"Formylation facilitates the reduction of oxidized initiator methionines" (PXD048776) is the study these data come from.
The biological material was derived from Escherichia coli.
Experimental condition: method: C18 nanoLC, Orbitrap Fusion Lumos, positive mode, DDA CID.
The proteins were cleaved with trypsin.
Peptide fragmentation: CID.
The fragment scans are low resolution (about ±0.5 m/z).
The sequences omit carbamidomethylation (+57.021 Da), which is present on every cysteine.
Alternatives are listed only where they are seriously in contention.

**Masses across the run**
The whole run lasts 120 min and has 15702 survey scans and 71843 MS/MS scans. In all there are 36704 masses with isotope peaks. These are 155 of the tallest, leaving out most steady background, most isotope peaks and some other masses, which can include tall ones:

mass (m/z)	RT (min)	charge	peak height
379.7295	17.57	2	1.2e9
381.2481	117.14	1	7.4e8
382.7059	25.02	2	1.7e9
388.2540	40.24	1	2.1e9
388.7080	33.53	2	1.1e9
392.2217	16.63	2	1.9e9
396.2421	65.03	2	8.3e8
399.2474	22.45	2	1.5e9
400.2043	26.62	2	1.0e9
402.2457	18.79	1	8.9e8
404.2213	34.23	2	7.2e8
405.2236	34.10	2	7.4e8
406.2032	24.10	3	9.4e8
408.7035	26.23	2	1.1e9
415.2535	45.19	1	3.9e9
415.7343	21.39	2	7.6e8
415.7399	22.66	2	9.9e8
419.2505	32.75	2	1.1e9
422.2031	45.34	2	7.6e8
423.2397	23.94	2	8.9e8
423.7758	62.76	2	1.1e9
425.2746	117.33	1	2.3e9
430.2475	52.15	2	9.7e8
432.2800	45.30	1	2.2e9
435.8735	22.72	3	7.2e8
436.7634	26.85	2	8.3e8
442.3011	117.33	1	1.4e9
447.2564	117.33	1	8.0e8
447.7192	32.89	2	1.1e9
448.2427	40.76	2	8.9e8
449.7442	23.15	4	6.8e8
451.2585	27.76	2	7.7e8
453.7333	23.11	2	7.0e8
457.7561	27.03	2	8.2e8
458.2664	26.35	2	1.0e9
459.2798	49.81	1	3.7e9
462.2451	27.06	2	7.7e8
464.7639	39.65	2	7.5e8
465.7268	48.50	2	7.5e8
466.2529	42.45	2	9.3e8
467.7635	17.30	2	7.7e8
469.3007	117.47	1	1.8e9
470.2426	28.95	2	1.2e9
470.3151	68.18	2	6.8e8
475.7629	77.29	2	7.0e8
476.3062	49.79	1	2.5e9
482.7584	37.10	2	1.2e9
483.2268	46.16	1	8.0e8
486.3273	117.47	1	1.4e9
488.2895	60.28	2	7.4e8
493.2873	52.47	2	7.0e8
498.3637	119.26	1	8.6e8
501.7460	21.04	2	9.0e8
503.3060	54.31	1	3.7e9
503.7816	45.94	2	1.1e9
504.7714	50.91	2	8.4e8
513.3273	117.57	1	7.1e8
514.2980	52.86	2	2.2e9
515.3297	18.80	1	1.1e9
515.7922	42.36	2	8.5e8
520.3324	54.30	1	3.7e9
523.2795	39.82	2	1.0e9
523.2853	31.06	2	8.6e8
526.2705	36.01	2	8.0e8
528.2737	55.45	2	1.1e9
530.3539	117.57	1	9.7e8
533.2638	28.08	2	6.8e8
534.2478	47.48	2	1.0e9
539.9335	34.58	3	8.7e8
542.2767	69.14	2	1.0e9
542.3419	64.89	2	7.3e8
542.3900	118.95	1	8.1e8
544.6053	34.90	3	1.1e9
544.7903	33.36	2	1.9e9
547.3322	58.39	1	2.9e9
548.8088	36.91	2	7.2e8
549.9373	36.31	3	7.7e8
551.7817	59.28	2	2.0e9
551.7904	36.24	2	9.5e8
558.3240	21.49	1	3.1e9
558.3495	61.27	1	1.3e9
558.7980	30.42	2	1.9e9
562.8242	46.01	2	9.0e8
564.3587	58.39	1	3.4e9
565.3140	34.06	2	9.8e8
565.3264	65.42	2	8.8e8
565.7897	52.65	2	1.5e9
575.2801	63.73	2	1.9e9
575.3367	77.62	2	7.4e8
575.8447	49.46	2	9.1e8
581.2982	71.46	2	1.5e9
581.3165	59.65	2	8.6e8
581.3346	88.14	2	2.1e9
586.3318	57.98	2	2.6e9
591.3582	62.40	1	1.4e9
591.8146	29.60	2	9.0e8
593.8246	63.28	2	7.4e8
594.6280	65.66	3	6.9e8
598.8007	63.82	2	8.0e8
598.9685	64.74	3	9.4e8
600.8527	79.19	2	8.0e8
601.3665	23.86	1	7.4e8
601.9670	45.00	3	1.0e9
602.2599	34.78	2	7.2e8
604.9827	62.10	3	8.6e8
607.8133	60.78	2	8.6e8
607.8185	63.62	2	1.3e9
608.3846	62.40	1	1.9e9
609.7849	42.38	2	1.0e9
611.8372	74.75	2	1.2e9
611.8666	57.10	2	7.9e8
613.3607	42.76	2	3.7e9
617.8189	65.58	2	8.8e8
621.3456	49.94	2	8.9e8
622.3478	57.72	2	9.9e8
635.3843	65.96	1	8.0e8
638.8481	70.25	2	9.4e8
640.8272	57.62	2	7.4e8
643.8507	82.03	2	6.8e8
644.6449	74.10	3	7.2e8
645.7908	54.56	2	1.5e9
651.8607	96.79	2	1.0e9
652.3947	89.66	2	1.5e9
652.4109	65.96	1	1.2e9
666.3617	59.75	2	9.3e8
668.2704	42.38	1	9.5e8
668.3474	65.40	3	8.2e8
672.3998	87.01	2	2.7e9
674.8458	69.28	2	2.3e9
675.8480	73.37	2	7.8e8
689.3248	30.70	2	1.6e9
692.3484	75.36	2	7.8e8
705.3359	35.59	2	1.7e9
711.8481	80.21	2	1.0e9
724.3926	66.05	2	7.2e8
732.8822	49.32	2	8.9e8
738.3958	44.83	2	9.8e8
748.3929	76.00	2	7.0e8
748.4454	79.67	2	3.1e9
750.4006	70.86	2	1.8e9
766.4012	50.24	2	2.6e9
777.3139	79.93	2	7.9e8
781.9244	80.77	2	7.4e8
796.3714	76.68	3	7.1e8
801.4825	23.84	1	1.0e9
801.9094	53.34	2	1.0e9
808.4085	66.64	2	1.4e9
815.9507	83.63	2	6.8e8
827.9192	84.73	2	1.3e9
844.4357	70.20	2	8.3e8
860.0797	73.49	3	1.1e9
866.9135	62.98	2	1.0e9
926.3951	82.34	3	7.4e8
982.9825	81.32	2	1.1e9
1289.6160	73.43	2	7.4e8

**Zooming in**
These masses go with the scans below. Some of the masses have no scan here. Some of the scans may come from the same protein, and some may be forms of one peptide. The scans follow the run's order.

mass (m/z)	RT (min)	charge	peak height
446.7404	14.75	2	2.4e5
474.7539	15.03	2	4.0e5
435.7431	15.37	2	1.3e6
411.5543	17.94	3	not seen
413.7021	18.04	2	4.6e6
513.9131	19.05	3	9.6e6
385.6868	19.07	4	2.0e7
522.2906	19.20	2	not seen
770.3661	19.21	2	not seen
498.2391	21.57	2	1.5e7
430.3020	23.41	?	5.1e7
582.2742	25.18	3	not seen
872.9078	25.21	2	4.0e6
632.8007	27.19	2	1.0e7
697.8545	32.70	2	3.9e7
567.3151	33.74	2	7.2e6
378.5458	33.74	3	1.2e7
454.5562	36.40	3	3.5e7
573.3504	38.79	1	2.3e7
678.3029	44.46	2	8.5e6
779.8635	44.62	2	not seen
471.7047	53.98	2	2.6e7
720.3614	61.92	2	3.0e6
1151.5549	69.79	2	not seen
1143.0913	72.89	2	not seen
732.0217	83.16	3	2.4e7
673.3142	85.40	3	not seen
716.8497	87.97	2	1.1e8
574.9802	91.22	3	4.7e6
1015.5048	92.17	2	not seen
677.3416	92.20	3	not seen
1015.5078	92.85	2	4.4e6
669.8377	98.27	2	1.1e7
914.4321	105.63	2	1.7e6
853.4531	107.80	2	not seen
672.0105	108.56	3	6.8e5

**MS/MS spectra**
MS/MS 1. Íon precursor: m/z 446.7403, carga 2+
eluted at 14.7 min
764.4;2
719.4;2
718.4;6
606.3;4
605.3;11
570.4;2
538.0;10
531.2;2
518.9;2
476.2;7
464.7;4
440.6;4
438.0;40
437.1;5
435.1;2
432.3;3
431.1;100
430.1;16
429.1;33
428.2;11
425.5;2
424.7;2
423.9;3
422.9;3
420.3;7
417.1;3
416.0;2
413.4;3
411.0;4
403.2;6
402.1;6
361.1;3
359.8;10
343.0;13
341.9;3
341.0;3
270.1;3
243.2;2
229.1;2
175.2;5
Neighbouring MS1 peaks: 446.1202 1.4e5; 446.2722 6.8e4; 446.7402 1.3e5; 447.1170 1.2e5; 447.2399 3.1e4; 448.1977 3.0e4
Candidate peptides: {"SSLESNKK": "confident, 98%"}
What each peak is: p-H2O(2+) (438.0), y5 (605.3), y6(2+) (359.8), y7(2+) (403.2), b2 (175.2), y5 iso1 (606.3), b3-H2O (270.1), b4 (417.1)

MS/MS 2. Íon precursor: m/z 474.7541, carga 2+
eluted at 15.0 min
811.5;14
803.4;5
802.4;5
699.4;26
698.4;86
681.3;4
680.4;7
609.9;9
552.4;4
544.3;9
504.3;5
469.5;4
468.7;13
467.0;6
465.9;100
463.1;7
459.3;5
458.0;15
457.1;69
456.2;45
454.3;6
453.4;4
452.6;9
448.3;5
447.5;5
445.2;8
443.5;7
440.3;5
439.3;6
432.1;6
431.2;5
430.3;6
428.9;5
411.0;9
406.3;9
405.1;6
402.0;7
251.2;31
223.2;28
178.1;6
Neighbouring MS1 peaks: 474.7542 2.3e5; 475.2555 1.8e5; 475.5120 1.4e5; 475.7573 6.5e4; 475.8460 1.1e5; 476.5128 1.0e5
Candidate peptides: {"HIGHVGSNK": "confident, 99%"}
What each peak is: p-H2O(2+) (465.9), y7 (698.4), b2 (251.2), a2 (223.2), y7 iso1 (699.4), y8 (811.5), b5 (544.3), y8(2+) (406.3), b4 (445.2), y7-H2O (680.4), y4 (405.1), y5 (504.3), b8 (802.4)

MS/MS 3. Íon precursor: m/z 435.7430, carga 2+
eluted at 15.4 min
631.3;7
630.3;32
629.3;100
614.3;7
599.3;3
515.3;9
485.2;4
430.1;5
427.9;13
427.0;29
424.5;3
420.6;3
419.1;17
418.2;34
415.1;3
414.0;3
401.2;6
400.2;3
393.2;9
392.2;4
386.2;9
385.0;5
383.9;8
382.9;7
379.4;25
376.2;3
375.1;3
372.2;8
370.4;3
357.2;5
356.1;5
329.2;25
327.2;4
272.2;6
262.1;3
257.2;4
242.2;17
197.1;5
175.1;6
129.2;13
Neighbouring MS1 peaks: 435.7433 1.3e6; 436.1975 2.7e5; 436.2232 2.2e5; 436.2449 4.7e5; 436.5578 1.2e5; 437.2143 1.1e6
Candidate peptides: {"LKNENPR": "confident, 99%"}
What each peak is: y5 (629.3), y5 iso1 (630.3), p-H2O(2+) (427.0), y6(2+) (379.4), b2 (242.2), y3 (386.2), y4 (515.3), y1 (175.1), y2 (272.2), b4 (485.2), b5 (599.3)

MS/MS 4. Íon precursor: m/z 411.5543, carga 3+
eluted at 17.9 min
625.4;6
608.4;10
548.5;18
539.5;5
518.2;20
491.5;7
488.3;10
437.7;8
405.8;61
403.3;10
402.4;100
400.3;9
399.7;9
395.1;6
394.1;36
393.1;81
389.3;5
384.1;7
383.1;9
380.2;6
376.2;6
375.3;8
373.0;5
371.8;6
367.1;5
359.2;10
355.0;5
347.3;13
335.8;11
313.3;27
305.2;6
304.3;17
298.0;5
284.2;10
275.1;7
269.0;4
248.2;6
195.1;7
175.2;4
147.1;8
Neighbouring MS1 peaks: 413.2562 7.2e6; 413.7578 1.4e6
Candidate peptides: {"HNKLDHEIAR": "confident, 99%"}
What each peak is: p-H2O(3+) (405.8), y5(2+) (313.3), y9(2+) (548.5), y3 (359.2), b5 (608.4), y4 (488.3), b7(2+) (437.7), y8(2+) (491.5), b3 (380.2), y5 (625.4), y1 (175.2)

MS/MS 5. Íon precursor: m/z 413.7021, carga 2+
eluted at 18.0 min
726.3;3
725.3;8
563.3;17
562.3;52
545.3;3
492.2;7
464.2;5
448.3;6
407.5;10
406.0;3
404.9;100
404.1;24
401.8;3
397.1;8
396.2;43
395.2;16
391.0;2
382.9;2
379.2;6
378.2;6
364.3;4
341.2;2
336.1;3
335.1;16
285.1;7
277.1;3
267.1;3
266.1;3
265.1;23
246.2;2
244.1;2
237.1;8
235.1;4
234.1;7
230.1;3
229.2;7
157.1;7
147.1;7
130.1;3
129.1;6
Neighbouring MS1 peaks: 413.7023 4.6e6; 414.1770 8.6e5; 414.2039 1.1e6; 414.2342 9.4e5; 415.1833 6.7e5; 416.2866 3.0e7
Candidate peptides: {"TM[Dioxidation]NITSK": "probable, 90%"}
What each peak is: p-H2O(2+) (404.9), y5 (562.3), b2 (265.1), y5 iso1 (563.3), y3 (335.1), y6 (725.3), a2 (237.1), b4 (492.2), y2 (234.1), y1 (147.1), b3 (379.2), y1-H2O (129.1), y4 (448.3), a4 (464.2), y6 iso1 (726.3), y5-NH3 (545.3)

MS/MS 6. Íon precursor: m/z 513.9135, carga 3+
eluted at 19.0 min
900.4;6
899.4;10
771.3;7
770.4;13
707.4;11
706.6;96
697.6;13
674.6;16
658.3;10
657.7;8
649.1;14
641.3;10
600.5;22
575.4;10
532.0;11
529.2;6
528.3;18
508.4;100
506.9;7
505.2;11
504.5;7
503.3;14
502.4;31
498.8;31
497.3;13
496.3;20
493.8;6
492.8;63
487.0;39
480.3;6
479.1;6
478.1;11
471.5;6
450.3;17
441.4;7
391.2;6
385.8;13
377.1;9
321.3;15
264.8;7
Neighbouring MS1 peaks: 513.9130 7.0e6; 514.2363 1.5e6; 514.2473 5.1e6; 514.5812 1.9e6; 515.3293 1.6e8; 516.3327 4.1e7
Candidate peptides: {"KPDHYEEIHM[Oxidation]PK": "confident, 99%"}
What each peak is: y11(2+) (706.6), y9(2+) (600.5), y4 (528.3), b7(2+) or y7(2+) (450.3), b5(2+) or y5(2+) (321.3), b10(2+) or y10-H2O(2+) (649.1), b11(2+) or y11-H2O(2+) (697.6), y6(2+) or b6(2+) (385.8), y6 or b6 (770.4), y8(2+) (532.0), b4 (478.1), y5 or b5 (641.3), b7 or y7 (899.4), b9(2+) (575.4), y10(2+) (657.7), y4(2+) (264.8), b8(2+) (506.9), y3 (391.2), y4 iso1 (529.2), y11(3+) (471.5)

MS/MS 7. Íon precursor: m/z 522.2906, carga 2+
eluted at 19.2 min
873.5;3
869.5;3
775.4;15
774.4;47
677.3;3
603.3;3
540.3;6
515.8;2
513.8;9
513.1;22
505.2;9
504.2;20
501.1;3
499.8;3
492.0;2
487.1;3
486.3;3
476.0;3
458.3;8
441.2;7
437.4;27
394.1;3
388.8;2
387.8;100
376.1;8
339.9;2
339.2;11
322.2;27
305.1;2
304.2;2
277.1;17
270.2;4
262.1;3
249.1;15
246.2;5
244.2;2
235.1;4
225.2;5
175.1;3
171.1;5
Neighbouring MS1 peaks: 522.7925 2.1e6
Candidate peptides: {"AVVPHVHER": "confident, 99%"}
What each peak is: y6(2+) (387.8), y6 (774.4), y7(2+) (437.4), p-H2O(2+) (513.1), b5 (504.2), y6 iso1 (775.4), y5(2+) or a4 (339.2), y3 (441.2), y4 (540.3), b2 (171.1), b3 (270.2), b5-H2O (486.3), y7 (873.5), y1 (175.1), b6 (603.3), b8 (869.5), y5 (677.3), y2 (304.2)

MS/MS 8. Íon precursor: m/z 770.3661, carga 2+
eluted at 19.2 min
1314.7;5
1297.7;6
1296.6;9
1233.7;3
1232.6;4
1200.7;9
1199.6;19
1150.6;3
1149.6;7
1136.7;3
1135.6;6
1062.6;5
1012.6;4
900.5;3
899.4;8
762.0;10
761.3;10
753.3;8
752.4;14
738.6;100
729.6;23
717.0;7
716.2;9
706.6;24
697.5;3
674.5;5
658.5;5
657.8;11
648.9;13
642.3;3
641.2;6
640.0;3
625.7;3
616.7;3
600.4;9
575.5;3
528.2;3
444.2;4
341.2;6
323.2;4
The same neutral mass as scan 6, in a different charge state and at about the same time. Recurring here: scan 6's y4, y9(2+), y10(2+) and y11(2+).
Candidate peptides: {"KPDHYEEIHM[Oxidation]PK": "confident, 99%"}
What each peak is: y11(2+) (706.6), y9 (1199.6), b6-H2O or y6-H2O (752.4), b10(2+) or y10-H2O(2+) (648.9), y10(2+) (657.8), p-H2O(2+) (761.3), b10 (1296.6), y9(2+) (600.4), y9 iso1 (1200.7), y7 or b7 (899.4), b9 (1149.6), b3 (341.2), y10 (1314.7), y8 (1062.6), b8 (1012.6), b3-H2O (323.2), b9 iso1 (1150.6), y4 (528.2)

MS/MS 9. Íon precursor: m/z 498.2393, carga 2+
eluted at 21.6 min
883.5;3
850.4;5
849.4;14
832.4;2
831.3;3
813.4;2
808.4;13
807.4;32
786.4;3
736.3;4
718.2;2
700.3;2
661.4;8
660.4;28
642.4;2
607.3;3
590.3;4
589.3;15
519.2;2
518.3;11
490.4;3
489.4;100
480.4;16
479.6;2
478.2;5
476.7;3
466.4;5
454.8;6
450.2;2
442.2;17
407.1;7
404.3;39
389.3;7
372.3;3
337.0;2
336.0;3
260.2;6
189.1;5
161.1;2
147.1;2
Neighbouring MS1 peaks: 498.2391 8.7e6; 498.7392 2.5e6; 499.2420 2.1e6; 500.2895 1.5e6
Candidate peptides: {"STM[Oxidation]AAEEIK": "confident, 99%"}
What each peak is: p-H2O(2+) (489.4), y7(2+) (404.3), y7 (807.4), y6 (660.4), y5 (589.3), b8 (849.4), y7 iso1 (808.4), y4 (518.3), y6 iso1 (661.4), y3 (389.3), b4 (407.1), y8(2+) (454.8), y2 (260.2), b8 iso1 (850.4), b2 (189.1), b5 (478.2), b7 (736.3), y5 iso1 (590.3), b8-H2O (831.3), y3-NH3 (372.3), b3 (336.0), b6 (607.3), y4 iso1 (519.2), b7-H2O (718.2), a5 (450.2), a2 (161.1), y6-H2O (642.4), y1 (147.1)

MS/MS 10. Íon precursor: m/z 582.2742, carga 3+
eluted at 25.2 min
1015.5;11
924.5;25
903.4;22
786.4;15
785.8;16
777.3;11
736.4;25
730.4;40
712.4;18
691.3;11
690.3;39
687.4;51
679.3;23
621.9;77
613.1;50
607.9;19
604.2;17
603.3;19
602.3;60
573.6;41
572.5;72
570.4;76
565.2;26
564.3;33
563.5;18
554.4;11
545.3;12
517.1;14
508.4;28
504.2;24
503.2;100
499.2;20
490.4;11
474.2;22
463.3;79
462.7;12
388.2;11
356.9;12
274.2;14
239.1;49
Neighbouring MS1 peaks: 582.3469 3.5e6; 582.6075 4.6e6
Candidate peptides: {"ATHTDSVSSEQVDNVR": "confident, 99%"}
What each peak is: y4 (503.2), b12(2+) (621.9), b11(2+) (572.5), y5 (602.3), b6 or b12-H2O(2+) (613.1), y6 (730.4), b10(2+) or y9-H2O(2+) (508.4), b14(2+) (736.4), y4 iso1 (504.2), b13(2+) (679.3), y8(2+) (474.2), b10-H2O(2+) (499.2), y5 iso1 (603.3), b11-H2O(2+) (563.5), b7 or y6-H2O (712.4), b15(2+) (785.8), y9(2+) (517.1), y2 (274.2), b7(2+) (356.9), y3 (388.2), b10 (1015.5)

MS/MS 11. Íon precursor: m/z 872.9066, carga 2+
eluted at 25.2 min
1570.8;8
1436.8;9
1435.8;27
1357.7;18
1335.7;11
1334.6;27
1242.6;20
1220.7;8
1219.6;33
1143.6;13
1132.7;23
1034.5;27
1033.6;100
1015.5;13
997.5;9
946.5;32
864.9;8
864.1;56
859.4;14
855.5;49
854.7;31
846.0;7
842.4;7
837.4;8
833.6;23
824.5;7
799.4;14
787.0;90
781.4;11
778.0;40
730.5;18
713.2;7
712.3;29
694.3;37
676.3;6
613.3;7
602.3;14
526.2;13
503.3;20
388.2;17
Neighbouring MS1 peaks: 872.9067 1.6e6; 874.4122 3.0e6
The same neutral mass as scan 10, in a different charge state and at about the same time. The peaks in common include that scan's b10, y3, y4, y5 and y6.
Candidate peptides: {"ATHTDSVSSEQVDNVR": "confident, 99%"}
What each peak is: y9 (1033.6), y14(2+) (787.0), p-H2O(2+) (864.1), y14-H2O(2+) (778.0), b7-H2O (694.3), y11 (1219.6), y8 (946.5), b7 (712.3), y9 iso1 (1034.5), y12 (1334.6), y13 (1435.8), y10 (1132.7), b12 (1242.6), y4 (503.3), y6 (730.5), b13 (1357.7), y3 (388.2), b8 (799.4), y7 (859.4), y5 (602.3), b10 (1015.5), b11 (1143.6), b5 (526.2), b8-H2O (781.4), y12 iso1 (1335.7), y13 iso1 (1436.8), b10-H2O (997.5), y11 iso1 (1220.7), y15(2+) (837.4), b15 (1570.8), y7-NH3 (842.4), b6 (613.3), b7 iso1 (713.2)

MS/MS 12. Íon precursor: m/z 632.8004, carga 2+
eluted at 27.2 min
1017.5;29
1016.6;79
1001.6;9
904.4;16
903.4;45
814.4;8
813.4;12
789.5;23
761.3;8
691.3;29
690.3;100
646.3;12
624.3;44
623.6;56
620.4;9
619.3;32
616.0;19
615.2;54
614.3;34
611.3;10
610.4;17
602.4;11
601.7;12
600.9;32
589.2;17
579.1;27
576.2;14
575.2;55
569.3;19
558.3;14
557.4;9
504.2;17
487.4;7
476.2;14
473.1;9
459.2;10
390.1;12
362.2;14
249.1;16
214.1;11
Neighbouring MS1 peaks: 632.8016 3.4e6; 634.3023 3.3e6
Candidate peptides: {"TM[Oxidation]LNVADNSGAR": "confident, 99%"}
What each peak is: y7 (690.3), y10 (1016.6), p-H2O(2+) (623.6), b5 (575.2), y9 (903.4), y6 (619.3), y10 iso1 (1017.5), y7 iso1 (691.3), y8 (789.5), y5 (504.2), y9 iso1 (904.4), b2 (249.1), b5-NH3 (558.3), b4 (476.2), b3 (362.2), b5 iso1 (576.2), b6 (646.3), y4 (390.1), b4-NH3 (459.2), y6 iso1 (620.4), b5-H2O (557.4), b7 (761.3), y5-NH3 (487.4)

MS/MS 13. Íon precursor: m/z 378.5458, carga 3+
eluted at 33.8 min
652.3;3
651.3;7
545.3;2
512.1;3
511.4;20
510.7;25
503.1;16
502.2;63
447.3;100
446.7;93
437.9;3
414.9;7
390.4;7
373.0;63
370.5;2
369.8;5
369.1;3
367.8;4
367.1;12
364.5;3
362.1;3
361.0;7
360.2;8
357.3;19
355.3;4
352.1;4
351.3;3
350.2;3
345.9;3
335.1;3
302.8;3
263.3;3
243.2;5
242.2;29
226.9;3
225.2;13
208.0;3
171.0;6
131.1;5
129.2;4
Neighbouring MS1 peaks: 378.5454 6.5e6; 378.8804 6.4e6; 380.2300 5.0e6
Candidate peptides: {"LQLKDEM[Oxidation]LK": "confident, 99%"}
What each peak is: y7(2+) (446.7), p-H2O(3+) (373.0), b2 or b4(2+) (242.2), y8(2+) (510.7), b2-NH3 (225.2), y5 (651.3), b3 (355.3), y1-H2O (129.2), y5 iso1 (652.3)

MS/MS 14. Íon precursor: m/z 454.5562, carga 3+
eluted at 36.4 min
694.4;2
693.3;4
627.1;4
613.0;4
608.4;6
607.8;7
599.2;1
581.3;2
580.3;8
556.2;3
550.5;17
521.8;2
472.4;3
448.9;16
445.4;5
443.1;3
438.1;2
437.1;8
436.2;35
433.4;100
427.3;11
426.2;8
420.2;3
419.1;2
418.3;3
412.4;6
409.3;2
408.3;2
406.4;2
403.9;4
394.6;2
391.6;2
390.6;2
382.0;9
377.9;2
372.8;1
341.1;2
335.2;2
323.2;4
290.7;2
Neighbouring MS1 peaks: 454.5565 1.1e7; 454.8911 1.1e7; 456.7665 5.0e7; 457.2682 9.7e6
Candidate peptides: {"M[Oxidation]DGVHLICTTAK": "confident, 99%"}
What each peak is: y10(2+) (550.5), p-H2O(3+) (448.9), y5 (580.3), y6 (693.3), y4 (420.2), b5 (556.2), y5 iso1 (581.3), b6(2+) (335.2)

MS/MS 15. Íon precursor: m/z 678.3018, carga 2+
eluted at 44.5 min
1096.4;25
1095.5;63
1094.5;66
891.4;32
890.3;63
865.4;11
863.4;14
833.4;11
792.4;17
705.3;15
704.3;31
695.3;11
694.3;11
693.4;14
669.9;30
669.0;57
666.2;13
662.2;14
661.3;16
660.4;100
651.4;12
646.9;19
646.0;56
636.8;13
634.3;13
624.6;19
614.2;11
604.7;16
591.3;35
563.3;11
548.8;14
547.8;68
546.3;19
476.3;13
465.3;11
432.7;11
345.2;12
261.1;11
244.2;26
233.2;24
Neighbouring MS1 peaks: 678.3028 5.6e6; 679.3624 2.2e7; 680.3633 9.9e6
Candidate peptides: {"FIGM[Oxidation]GEIDDEGR selected as M+1": "confident, 99%"}
What each peak is: y10(2+) (547.8), y10 (1094.5), y8 (890.3), p-H2O(2+) (669.0), y5 (591.3), y8 iso1 (891.4), y6 (704.3), a2 (233.2), y6 iso1 (705.3), y4 (476.3), b6 (651.4), y7 (833.4), b4 (465.3), b2 (261.1)

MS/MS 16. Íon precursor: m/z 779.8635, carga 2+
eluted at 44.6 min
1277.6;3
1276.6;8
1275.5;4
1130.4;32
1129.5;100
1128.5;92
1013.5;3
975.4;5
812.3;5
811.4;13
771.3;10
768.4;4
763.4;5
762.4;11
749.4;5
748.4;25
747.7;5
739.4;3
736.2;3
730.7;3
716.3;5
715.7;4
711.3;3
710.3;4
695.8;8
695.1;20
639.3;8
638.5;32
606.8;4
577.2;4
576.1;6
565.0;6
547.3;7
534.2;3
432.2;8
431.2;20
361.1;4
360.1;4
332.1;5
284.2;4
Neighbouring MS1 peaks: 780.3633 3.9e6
Candidate peptides: {"VAIM[Oxidation]PGYTYGEEGR": "confident, 99%"}
What each peak is: y10 (1128.5), y11(2+) (638.5), b7 (748.4), b4 (431.2), y12(2+) (695.1), y7 (811.4), b4 iso1 (432.2), y5 (547.3), y10(2+) (565.0), b7 iso1 (749.4), y7 iso1 (812.3), y11 (1275.5), y6 (710.3), b3 (284.2), y9-H2O (1013.5)

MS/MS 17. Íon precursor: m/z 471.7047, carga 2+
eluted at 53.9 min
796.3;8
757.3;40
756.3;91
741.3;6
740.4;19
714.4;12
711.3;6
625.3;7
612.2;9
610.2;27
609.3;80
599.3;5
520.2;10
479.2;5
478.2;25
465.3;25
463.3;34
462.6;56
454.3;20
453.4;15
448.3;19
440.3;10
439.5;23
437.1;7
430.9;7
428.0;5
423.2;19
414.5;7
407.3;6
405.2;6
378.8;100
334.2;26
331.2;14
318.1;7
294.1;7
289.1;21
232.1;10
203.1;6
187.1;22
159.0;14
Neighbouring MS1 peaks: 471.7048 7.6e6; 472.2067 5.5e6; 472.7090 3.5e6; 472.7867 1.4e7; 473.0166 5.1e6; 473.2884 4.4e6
Candidate peptides: {"DAFWEM[Oxidation]K": "confident, 99%"}
What each peak is: y5(2+) (378.8), y5 (756.3), y4 (609.3), p-H2O(2+) (462.6), y5 iso1 (757.3), y4 iso1 (610.2), b3 (334.2), b2 (187.1), y3 (423.2), b4 (520.2), b6 (796.3), y2 (294.1), y6(2+) (414.5)

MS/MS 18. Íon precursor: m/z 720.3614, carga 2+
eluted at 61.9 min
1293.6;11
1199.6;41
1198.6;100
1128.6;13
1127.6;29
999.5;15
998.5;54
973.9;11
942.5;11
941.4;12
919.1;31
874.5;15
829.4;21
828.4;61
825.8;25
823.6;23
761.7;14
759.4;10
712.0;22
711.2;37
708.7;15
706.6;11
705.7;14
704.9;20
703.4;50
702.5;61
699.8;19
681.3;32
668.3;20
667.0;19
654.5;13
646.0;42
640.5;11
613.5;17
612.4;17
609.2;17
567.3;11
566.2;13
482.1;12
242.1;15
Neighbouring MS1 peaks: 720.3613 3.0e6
Candidate peptides: {"LQAEGLFDQQYK": "confident, 99%"}
What each peak is: y10 (1198.6), y6 (828.4), y8 (998.5), y10 iso1 (1199.6), p-H2O(2+) (711.2), y5 (681.3), y9 (1127.6), y6 iso1 (829.4), b6 (612.4), b2 (242.1), y8 iso1 (999.5), b8 (874.5), y9 iso1 (1128.6), y4 (566.2), y7 (941.4), b5-NH3 (482.1), b11 (1293.6), b7 (759.4)

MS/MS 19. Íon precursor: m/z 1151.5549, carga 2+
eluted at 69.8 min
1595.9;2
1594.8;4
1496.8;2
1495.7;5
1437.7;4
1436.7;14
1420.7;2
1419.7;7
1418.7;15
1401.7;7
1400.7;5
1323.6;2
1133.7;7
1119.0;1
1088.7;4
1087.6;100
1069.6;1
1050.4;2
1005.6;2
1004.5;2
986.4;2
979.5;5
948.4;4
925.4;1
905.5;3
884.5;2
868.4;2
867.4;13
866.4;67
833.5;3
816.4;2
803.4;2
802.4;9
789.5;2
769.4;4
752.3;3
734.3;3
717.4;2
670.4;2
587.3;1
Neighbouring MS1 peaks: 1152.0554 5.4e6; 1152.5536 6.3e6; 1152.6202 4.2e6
Candidate peptides: {"YQTTTIVNTDDAIPGSGM[Oxidation]FVR": "probable, 90%"}
What each peak is: y8 (866.4), b13-H2O (1418.7), b13 (1436.7), y8 iso1 (867.4), y14 (1495.7), y9 (979.5), b13 iso1 (1437.7), y15 (1594.8), y7 (769.4), y7-NH3 (752.3), b12 (1323.6), y15 iso1 (1595.9), y10 (1050.4), b7-H2O (789.5), y14 iso1 (1496.8), b9-H2O (1004.5)

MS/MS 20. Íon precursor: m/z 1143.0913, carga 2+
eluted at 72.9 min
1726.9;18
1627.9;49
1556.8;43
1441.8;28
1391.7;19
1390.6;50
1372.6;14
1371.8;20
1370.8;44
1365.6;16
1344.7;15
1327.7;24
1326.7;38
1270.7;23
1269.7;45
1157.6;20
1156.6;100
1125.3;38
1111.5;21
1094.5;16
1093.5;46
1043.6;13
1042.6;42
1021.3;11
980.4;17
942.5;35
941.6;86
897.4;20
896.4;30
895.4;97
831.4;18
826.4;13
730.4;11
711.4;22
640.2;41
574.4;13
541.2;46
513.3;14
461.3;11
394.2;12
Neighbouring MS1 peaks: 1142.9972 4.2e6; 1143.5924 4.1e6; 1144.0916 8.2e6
Candidate peptides: {"EPQGFVADATINTPNGVLVASGK": "confident, 99%"}
What each peak is: y12 (1156.6), y10 (941.6), y17 (1627.9), b5-H2O (541.2), y13 (1269.7), y14 (1370.8), y16 (1556.8), y11 (1042.6), b6-H2O (640.2), b13-H2O (1326.7), y10 iso1 (942.5), b14 or y15 (1441.8), b13-H2O iso1 (1327.7), y13 iso1 (1270.7), b7-H2O (711.4), b11-H2O (1111.5), y14 iso1 (1371.8), y12 iso1 (1157.6), y18 (1726.9), b13 (1344.7), b8-H2O (826.4), y6 (574.4), y11 iso1 (1043.6), b4-H2O (394.2), y8 (730.4), y5 (461.3)

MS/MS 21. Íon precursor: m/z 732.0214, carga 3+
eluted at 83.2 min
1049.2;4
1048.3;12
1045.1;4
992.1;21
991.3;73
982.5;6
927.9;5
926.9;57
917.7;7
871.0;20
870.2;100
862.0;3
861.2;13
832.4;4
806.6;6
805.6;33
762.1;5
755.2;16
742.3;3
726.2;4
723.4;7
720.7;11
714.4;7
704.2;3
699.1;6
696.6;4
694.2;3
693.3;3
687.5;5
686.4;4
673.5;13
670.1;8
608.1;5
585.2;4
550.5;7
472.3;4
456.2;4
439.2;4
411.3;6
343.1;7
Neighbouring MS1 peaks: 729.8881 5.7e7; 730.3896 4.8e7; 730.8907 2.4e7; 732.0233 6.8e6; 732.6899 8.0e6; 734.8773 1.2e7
Candidate peptides: {"VNEIETYMDGVHLICTTAK": "confident, 99%"}
What each peak is: y15(2+) (870.2), y17(2+) (991.3), y16(2+) (926.9), y14(2+) (805.6), y13(2+) (755.2), y12(2+) (673.5), y15-H2O(2+) or y15-NH3(2+) (861.2), y18(2+) (1048.3), b3 (343.1), y10(2+) (550.5), y11(2+) (608.1), b6 (686.4), b4-NH3 (439.2), b5 (585.2), b4 (456.2), b7-NH3 (832.4), y8(2+) (472.3), y6 (693.3)

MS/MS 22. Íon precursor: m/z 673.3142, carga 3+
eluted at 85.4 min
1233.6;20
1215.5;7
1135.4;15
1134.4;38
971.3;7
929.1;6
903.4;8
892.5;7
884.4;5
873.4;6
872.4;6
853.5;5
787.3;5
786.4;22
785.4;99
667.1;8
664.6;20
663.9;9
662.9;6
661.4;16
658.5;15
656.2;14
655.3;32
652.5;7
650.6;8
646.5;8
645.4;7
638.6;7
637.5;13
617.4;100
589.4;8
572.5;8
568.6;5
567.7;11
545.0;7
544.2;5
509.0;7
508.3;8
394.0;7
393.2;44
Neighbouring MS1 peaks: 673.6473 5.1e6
Candidate peptides: {"SFDEDVDYYVPVAEIEK": "probable, 90%"}
What each peak is: b10(2+) (617.4), y7 (785.4), y7(2+) (393.2), b9 (1134.4), y7 iso1 (786.4), b10 (1233.6), b9 iso1 (1135.4), b9(2+) (567.7), y5 (589.4), y15(2+) (892.5), b8 (971.3), b10-H2O (1215.5), y8 (884.4)

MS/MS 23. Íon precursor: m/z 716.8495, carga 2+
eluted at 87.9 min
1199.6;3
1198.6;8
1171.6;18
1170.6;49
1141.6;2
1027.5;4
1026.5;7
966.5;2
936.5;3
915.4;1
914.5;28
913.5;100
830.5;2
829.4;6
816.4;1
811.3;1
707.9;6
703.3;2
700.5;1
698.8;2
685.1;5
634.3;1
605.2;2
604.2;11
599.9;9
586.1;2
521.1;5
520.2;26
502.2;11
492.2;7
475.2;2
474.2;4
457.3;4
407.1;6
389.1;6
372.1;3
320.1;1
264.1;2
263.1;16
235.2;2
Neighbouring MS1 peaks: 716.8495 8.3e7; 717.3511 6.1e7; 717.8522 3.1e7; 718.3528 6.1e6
Candidate peptides: {"SFGDIPLVHGM[Oxidation]PF": "confident, 99%"}
What each peak is: y8 (913.5), b11 (1170.6), y8 iso1 (914.5), b5 (520.2), b11 iso1 (1171.6), y2 (263.1), b5-H2O (502.2), y5 (604.2), y11(2+) (599.9), y11 (1198.6), y9 (1026.5), a5 (492.2), b4-H2O (389.1), b4 (407.1), b8 (829.4), p-H2O(2+) (707.9), b5 iso1 (521.1), y9 iso1 (1027.5), y8(2+) (457.3), y11 iso1 (1199.6), b9 (966.5), b2 (235.2), y5 iso1 (605.2), b8 iso1 (830.5)

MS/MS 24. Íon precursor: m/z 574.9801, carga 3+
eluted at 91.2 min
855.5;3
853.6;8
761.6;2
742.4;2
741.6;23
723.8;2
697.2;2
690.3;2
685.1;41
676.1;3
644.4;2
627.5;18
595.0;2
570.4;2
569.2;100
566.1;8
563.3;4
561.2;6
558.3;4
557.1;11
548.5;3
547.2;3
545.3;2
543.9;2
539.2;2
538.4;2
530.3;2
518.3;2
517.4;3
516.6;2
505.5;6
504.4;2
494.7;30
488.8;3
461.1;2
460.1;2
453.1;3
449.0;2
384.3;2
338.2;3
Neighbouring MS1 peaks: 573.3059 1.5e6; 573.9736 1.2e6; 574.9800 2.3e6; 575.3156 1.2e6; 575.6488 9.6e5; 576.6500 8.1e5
Candidate peptides: {"QILDDELEHLGISLK": "confident, 99%"}
What each peak is: p-H2O(3+) (569.2), y12(2+) (685.1), y13(3+) (494.7), y13(2+) (741.6), y11(2+) (627.5), y9(2+) (505.5), y5 (517.4), b4-NH3 (453.1), b9(2+) (547.2), b3-NH3 (338.2), y8(2+) (449.0)

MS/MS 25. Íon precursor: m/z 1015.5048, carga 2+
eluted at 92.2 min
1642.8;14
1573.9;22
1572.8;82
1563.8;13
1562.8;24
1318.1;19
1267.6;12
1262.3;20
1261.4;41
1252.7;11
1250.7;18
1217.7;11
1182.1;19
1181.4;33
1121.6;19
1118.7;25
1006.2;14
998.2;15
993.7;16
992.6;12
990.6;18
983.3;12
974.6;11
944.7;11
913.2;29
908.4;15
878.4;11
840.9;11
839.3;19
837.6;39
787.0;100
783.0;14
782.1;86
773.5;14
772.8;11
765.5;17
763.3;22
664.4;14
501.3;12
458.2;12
Candidate peptides: {"DGALTPEEVQQVM[Oxidation]DLLQK": "probable, 90%"}
What each peak is: y13(2+) (787.0), y13 (1572.8), y14(2+) (837.6), y9 (1118.7), y6 (763.3), y13 iso1 (1573.9), y8 (990.6), b12-NH3 (1250.7), b15 (1642.8), b5 (458.2), b12 (1267.6), y4 (501.3), y10 (1217.7)

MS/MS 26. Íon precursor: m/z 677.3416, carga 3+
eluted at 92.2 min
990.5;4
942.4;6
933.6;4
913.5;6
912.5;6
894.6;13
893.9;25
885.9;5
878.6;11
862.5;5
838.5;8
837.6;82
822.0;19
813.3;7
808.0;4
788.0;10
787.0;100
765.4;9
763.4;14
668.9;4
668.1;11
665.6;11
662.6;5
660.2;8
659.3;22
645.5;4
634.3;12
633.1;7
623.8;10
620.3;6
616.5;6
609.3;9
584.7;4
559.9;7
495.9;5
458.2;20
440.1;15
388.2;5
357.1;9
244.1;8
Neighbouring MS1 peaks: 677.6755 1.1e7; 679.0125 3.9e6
The same neutral mass as scan 25, in a different charge state and at about the same time. Recurring here: scan 25's b5, y6, y8, y13(2+) and y14(2+).
Candidate peptides: {"DGALTPEEVQQVM[Oxidation]DLLQK": "confident, 99%"}
What each peak is: y13(2+) (787.0), y14(2+) (837.6), y15(2+) (893.9), b5 (458.2), b15(2+) (822.0), b5-H2O (440.1), y6 (763.4), b12(2+) (634.3), b16(2+) (878.6), b14(2+) (765.4), b4 (357.1), y10(2+) (609.3), b3 (244.1), b8 (813.3), y9(2+) (559.9), y5 (616.5), b17(2+) (942.4), y8(2+) (495.9), y7 (862.5), y3 (388.2), y8 (990.5), b11(2+) (584.7)

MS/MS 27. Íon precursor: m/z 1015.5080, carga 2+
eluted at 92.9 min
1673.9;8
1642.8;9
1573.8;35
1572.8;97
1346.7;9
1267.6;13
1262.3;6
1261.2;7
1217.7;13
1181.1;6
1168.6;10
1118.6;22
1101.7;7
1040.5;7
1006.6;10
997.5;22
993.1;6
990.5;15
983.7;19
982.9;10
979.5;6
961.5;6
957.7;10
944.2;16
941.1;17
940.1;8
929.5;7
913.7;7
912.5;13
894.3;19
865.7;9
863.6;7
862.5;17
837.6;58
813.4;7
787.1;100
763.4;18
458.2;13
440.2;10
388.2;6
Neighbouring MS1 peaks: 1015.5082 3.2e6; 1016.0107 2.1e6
Same neutral mass as scan 26, at another charge. Shared peaks include scan 26's b5, b8, y3, y6, y7, y8, y13(2+) and y14(2+).
Candidate peptides: {"DGALTPEEVQQVM[Oxidation]DLLQK": "confident, 99%"}
What each peak is: y13(2+) (787.1), y13 (1572.8), y14(2+) (837.6), y13 iso1 (1573.8), y9 (1118.6), y15(2+) or b9-H2O (894.3), y6 (763.4), y7 (862.5), y8 (990.5), b12 (1267.6), b9 (912.5), y10 (1217.7), b5 (458.2), b5-H2O (440.2), p-H2O(2+) (1006.6), b11 (1168.6), y11 (1346.7), b15 (1642.8), y14 (1673.9), b10 (1040.5), y16(2+) (929.5), y9-NH3 (1101.7), y7 iso1 (863.6), b8 (813.4), b9 iso1 (913.7), y3 (388.2)

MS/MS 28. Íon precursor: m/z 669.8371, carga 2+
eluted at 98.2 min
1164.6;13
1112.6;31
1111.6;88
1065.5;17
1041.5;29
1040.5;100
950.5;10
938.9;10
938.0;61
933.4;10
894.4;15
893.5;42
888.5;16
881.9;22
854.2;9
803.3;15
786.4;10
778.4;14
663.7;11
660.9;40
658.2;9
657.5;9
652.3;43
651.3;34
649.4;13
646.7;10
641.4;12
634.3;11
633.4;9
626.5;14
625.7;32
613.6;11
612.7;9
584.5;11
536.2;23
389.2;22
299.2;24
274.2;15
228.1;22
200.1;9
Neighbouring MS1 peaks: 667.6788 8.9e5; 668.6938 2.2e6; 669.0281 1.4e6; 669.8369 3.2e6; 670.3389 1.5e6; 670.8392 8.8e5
Candidate peptides: {"NLAFDELFDVR": "confident, 99%"}
What each peak is: y8 (1040.5), y9 (1111.6), y7 (893.5), p-H2O(2+) (660.9), y9 iso1 (1112.6), y8 iso1 (1041.5), b3 (299.2), y4 (536.2), y3 (389.2), b2 (228.1), b9 (1065.5), y2 (274.2), y7 iso1 (894.4), b7 (803.3), y6 (778.4), y5 (649.4), b10 (1164.6), b7-NH3 (786.4), b8-NH3 (933.4), b8 (950.5), a2 (200.1)

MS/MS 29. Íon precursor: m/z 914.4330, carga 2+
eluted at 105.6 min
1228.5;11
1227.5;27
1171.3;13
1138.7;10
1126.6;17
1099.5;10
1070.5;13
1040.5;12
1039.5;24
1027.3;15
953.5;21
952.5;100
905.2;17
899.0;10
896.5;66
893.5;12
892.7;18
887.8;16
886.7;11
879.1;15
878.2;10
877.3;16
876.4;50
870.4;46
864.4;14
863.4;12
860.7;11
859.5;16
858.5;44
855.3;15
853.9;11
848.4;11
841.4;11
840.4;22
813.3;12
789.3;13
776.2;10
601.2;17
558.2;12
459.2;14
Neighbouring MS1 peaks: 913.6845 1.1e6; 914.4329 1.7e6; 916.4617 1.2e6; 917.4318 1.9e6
Candidate peptides: {"TLEWATSSPPPFYNFA": "probable, 90%"}
What each peak is: y8 (952.5), b8 (876.4), b8-H2O (858.5), y11 (1227.5), y9 (1039.5), y8 iso1 (953.5), b5 (601.2), y10 (1126.6), b8 iso1 (877.3), b8-H2O iso1 (859.5), y7 (855.3), b10 (1070.5), b7 (789.3), y9 iso1 (1040.5), y11 iso1 (1228.5)

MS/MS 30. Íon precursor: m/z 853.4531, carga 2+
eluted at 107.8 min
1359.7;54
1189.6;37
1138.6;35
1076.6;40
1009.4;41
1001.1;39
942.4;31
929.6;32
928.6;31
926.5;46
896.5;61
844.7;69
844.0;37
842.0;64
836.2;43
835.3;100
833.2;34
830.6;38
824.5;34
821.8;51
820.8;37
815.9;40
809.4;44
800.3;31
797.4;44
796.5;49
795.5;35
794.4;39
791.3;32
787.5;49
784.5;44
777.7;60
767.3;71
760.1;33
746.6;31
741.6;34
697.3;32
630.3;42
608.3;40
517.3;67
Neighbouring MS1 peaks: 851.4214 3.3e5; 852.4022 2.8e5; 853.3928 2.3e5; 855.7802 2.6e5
Candidate peptides: {"[Gln->pyro-Glu]-QILDDELEHLGISLK": "confident, 99%"}
What each peak is: y7 (767.3), p-H2O(2+) (844.7), y5 (517.3), y8 (896.5), b12 (1359.7), y6 (630.3), y9 (1009.4), b9 (1076.6), b10 (1189.6), y10 (1138.6), y13(2+) (741.6), b6 (697.3)

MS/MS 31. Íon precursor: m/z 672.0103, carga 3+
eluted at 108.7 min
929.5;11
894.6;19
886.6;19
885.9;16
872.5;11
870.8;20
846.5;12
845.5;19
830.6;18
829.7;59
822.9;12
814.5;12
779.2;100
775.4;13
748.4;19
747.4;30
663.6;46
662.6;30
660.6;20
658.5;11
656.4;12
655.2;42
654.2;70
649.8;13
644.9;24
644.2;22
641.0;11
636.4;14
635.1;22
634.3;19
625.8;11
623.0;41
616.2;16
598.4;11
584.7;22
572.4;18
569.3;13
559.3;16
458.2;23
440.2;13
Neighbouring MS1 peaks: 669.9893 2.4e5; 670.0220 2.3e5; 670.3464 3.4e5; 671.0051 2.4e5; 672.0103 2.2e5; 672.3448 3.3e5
Compared with scan 25, this peptide measures about 15.99 Da lighter. The peaks in common include scan 25's b5. Moved by the same mass, divided by the ion's charge: that scan's y6 to 747.4, y13(2+) to 779.2, y14(2+) to 829.7.
Candidate peptides: {"DGALTPEEVQQVMDLLQK": "probable, 90%"}
What each peak is: y13(2+) (779.2), y14(2+) (829.7), y6 (747.4), b5 (458.2), b11(2+) (584.7), b12(2+) (634.3), y6 iso1 (748.4), y5 (616.2), y15(2+) (885.9), b5-H2O (440.2)

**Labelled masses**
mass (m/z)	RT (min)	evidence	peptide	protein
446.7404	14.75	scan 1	SSLESNKK	ytfJ
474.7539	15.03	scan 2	HIGHVGSNK	fadE
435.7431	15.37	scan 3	LKNENPR	ydcH
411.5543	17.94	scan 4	HNKLDHEIAR	ydcH
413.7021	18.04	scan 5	TM[Dioxidation]NITSK	yfiA
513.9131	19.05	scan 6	KPDHYEEIHM[Oxidation]PK	cyoB
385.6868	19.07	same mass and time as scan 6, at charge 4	KPDHYEEIHM[Oxidation]PK	cyoB
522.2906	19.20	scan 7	AVVPHVHER	cyoB
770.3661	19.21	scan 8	KPDHYEEIHM[Oxidation]PK	cyoB
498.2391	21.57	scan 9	STM[Oxidation]AAEEIK	gatB
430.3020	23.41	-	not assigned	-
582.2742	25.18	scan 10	ATHTDSVSSEQVDNVR	relA
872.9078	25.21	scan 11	ATHTDSVSSEQVDNVR	relA
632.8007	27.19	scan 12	TM[Oxidation]LNVADNSGAR	rplN
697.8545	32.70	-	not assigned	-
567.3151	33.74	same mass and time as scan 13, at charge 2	LQLKDEM[Oxidation]LK	ydcH
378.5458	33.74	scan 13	LQLKDEM[Oxidation]LK	ydcH
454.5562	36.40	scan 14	M[Oxidation]DGVHLICTTAK	gatB
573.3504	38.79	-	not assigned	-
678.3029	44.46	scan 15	FIGM[Oxidation]GEIDDEGR selected as M+1	truB
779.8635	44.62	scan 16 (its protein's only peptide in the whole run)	VAIM[Oxidation]PGYTYGEEGR	malY (rests on one peptide)
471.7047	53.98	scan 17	DAFWEM[Oxidation]K	cyoB
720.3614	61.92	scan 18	LQAEGLFDQQYK	xseA
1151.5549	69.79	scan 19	YQTTTIVNTDDAIPGSGM[Oxidation]FVR	ytfJ
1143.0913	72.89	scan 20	EPQGFVADATINTPNGVLVASGK	yfiA
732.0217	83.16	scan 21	VNEIETYMDGVHLICTTAK	gatB
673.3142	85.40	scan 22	SFDEDVDYYVPVAEIEK	cyoB
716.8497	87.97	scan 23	SFGDIPLVHGM[Oxidation]PF	gatB
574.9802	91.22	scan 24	QILDDELEHLGISLK	relA
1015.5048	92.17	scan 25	DGALTPEEVQQVM[Oxidation]DLLQK	ytfJ
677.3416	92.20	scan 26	DGALTPEEVQQVM[Oxidation]DLLQK	ytfJ
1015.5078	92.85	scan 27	DGALTPEEVQQVM[Oxidation]DLLQK	ytfJ
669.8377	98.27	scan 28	NLAFDELFDVR	relA
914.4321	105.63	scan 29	TLEWATSSPPPFYNFA	cyoB
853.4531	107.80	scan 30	[Gln->pyro-Glu]-QILDDELEHLGISLK	relA
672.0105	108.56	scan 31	DGALTPEEVQQVMDLLQK	ytfJ

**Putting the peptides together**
- Scans 1, 19, 25, 26, 27 and 31: 3 peptides of Uncharacterized protein YtfJ (ytfJ, P39187). These scans cover residues 94-122 and 164-181 of its 184 residues.
- Scans 3, 4 and 13: 3 peptides of Uncharacterized protein YdcH (ydcH, P0ACW6). These scans cover residues 12-18, 26-35 and 56-64 of its 74 residues.
- Scans 5 and 20: 2 peptides of Ribosome-associated factor Y (yfiA, P0AD51). These scans cover residues 2-8 and 44-66 of its 113 residues.
- Scans 6, 7, 8, 17, 22 and 29: 5 peptides of Cytochrome bo(3) ubiquinol oxidase subunit 1 (cyoB, P0ABJ0). These scans cover residues 538-568, 576-587 and 629-645 of its 663 residues.
- Scans 9, 14, 21 and 23: 4 peptides of PTS system galactitol-specific EIIB component (gatB, P37188). These scans cover residues 16-24, 41-59 and 63-75 of its 94 residues.
- Scans 10, 11, 24, 28 and 30: 3 peptides of GTP pyrophosphokinase (relA, P0AG22). These scans cover residues 121-136, 267-277 and 510-524 of its 744 residues.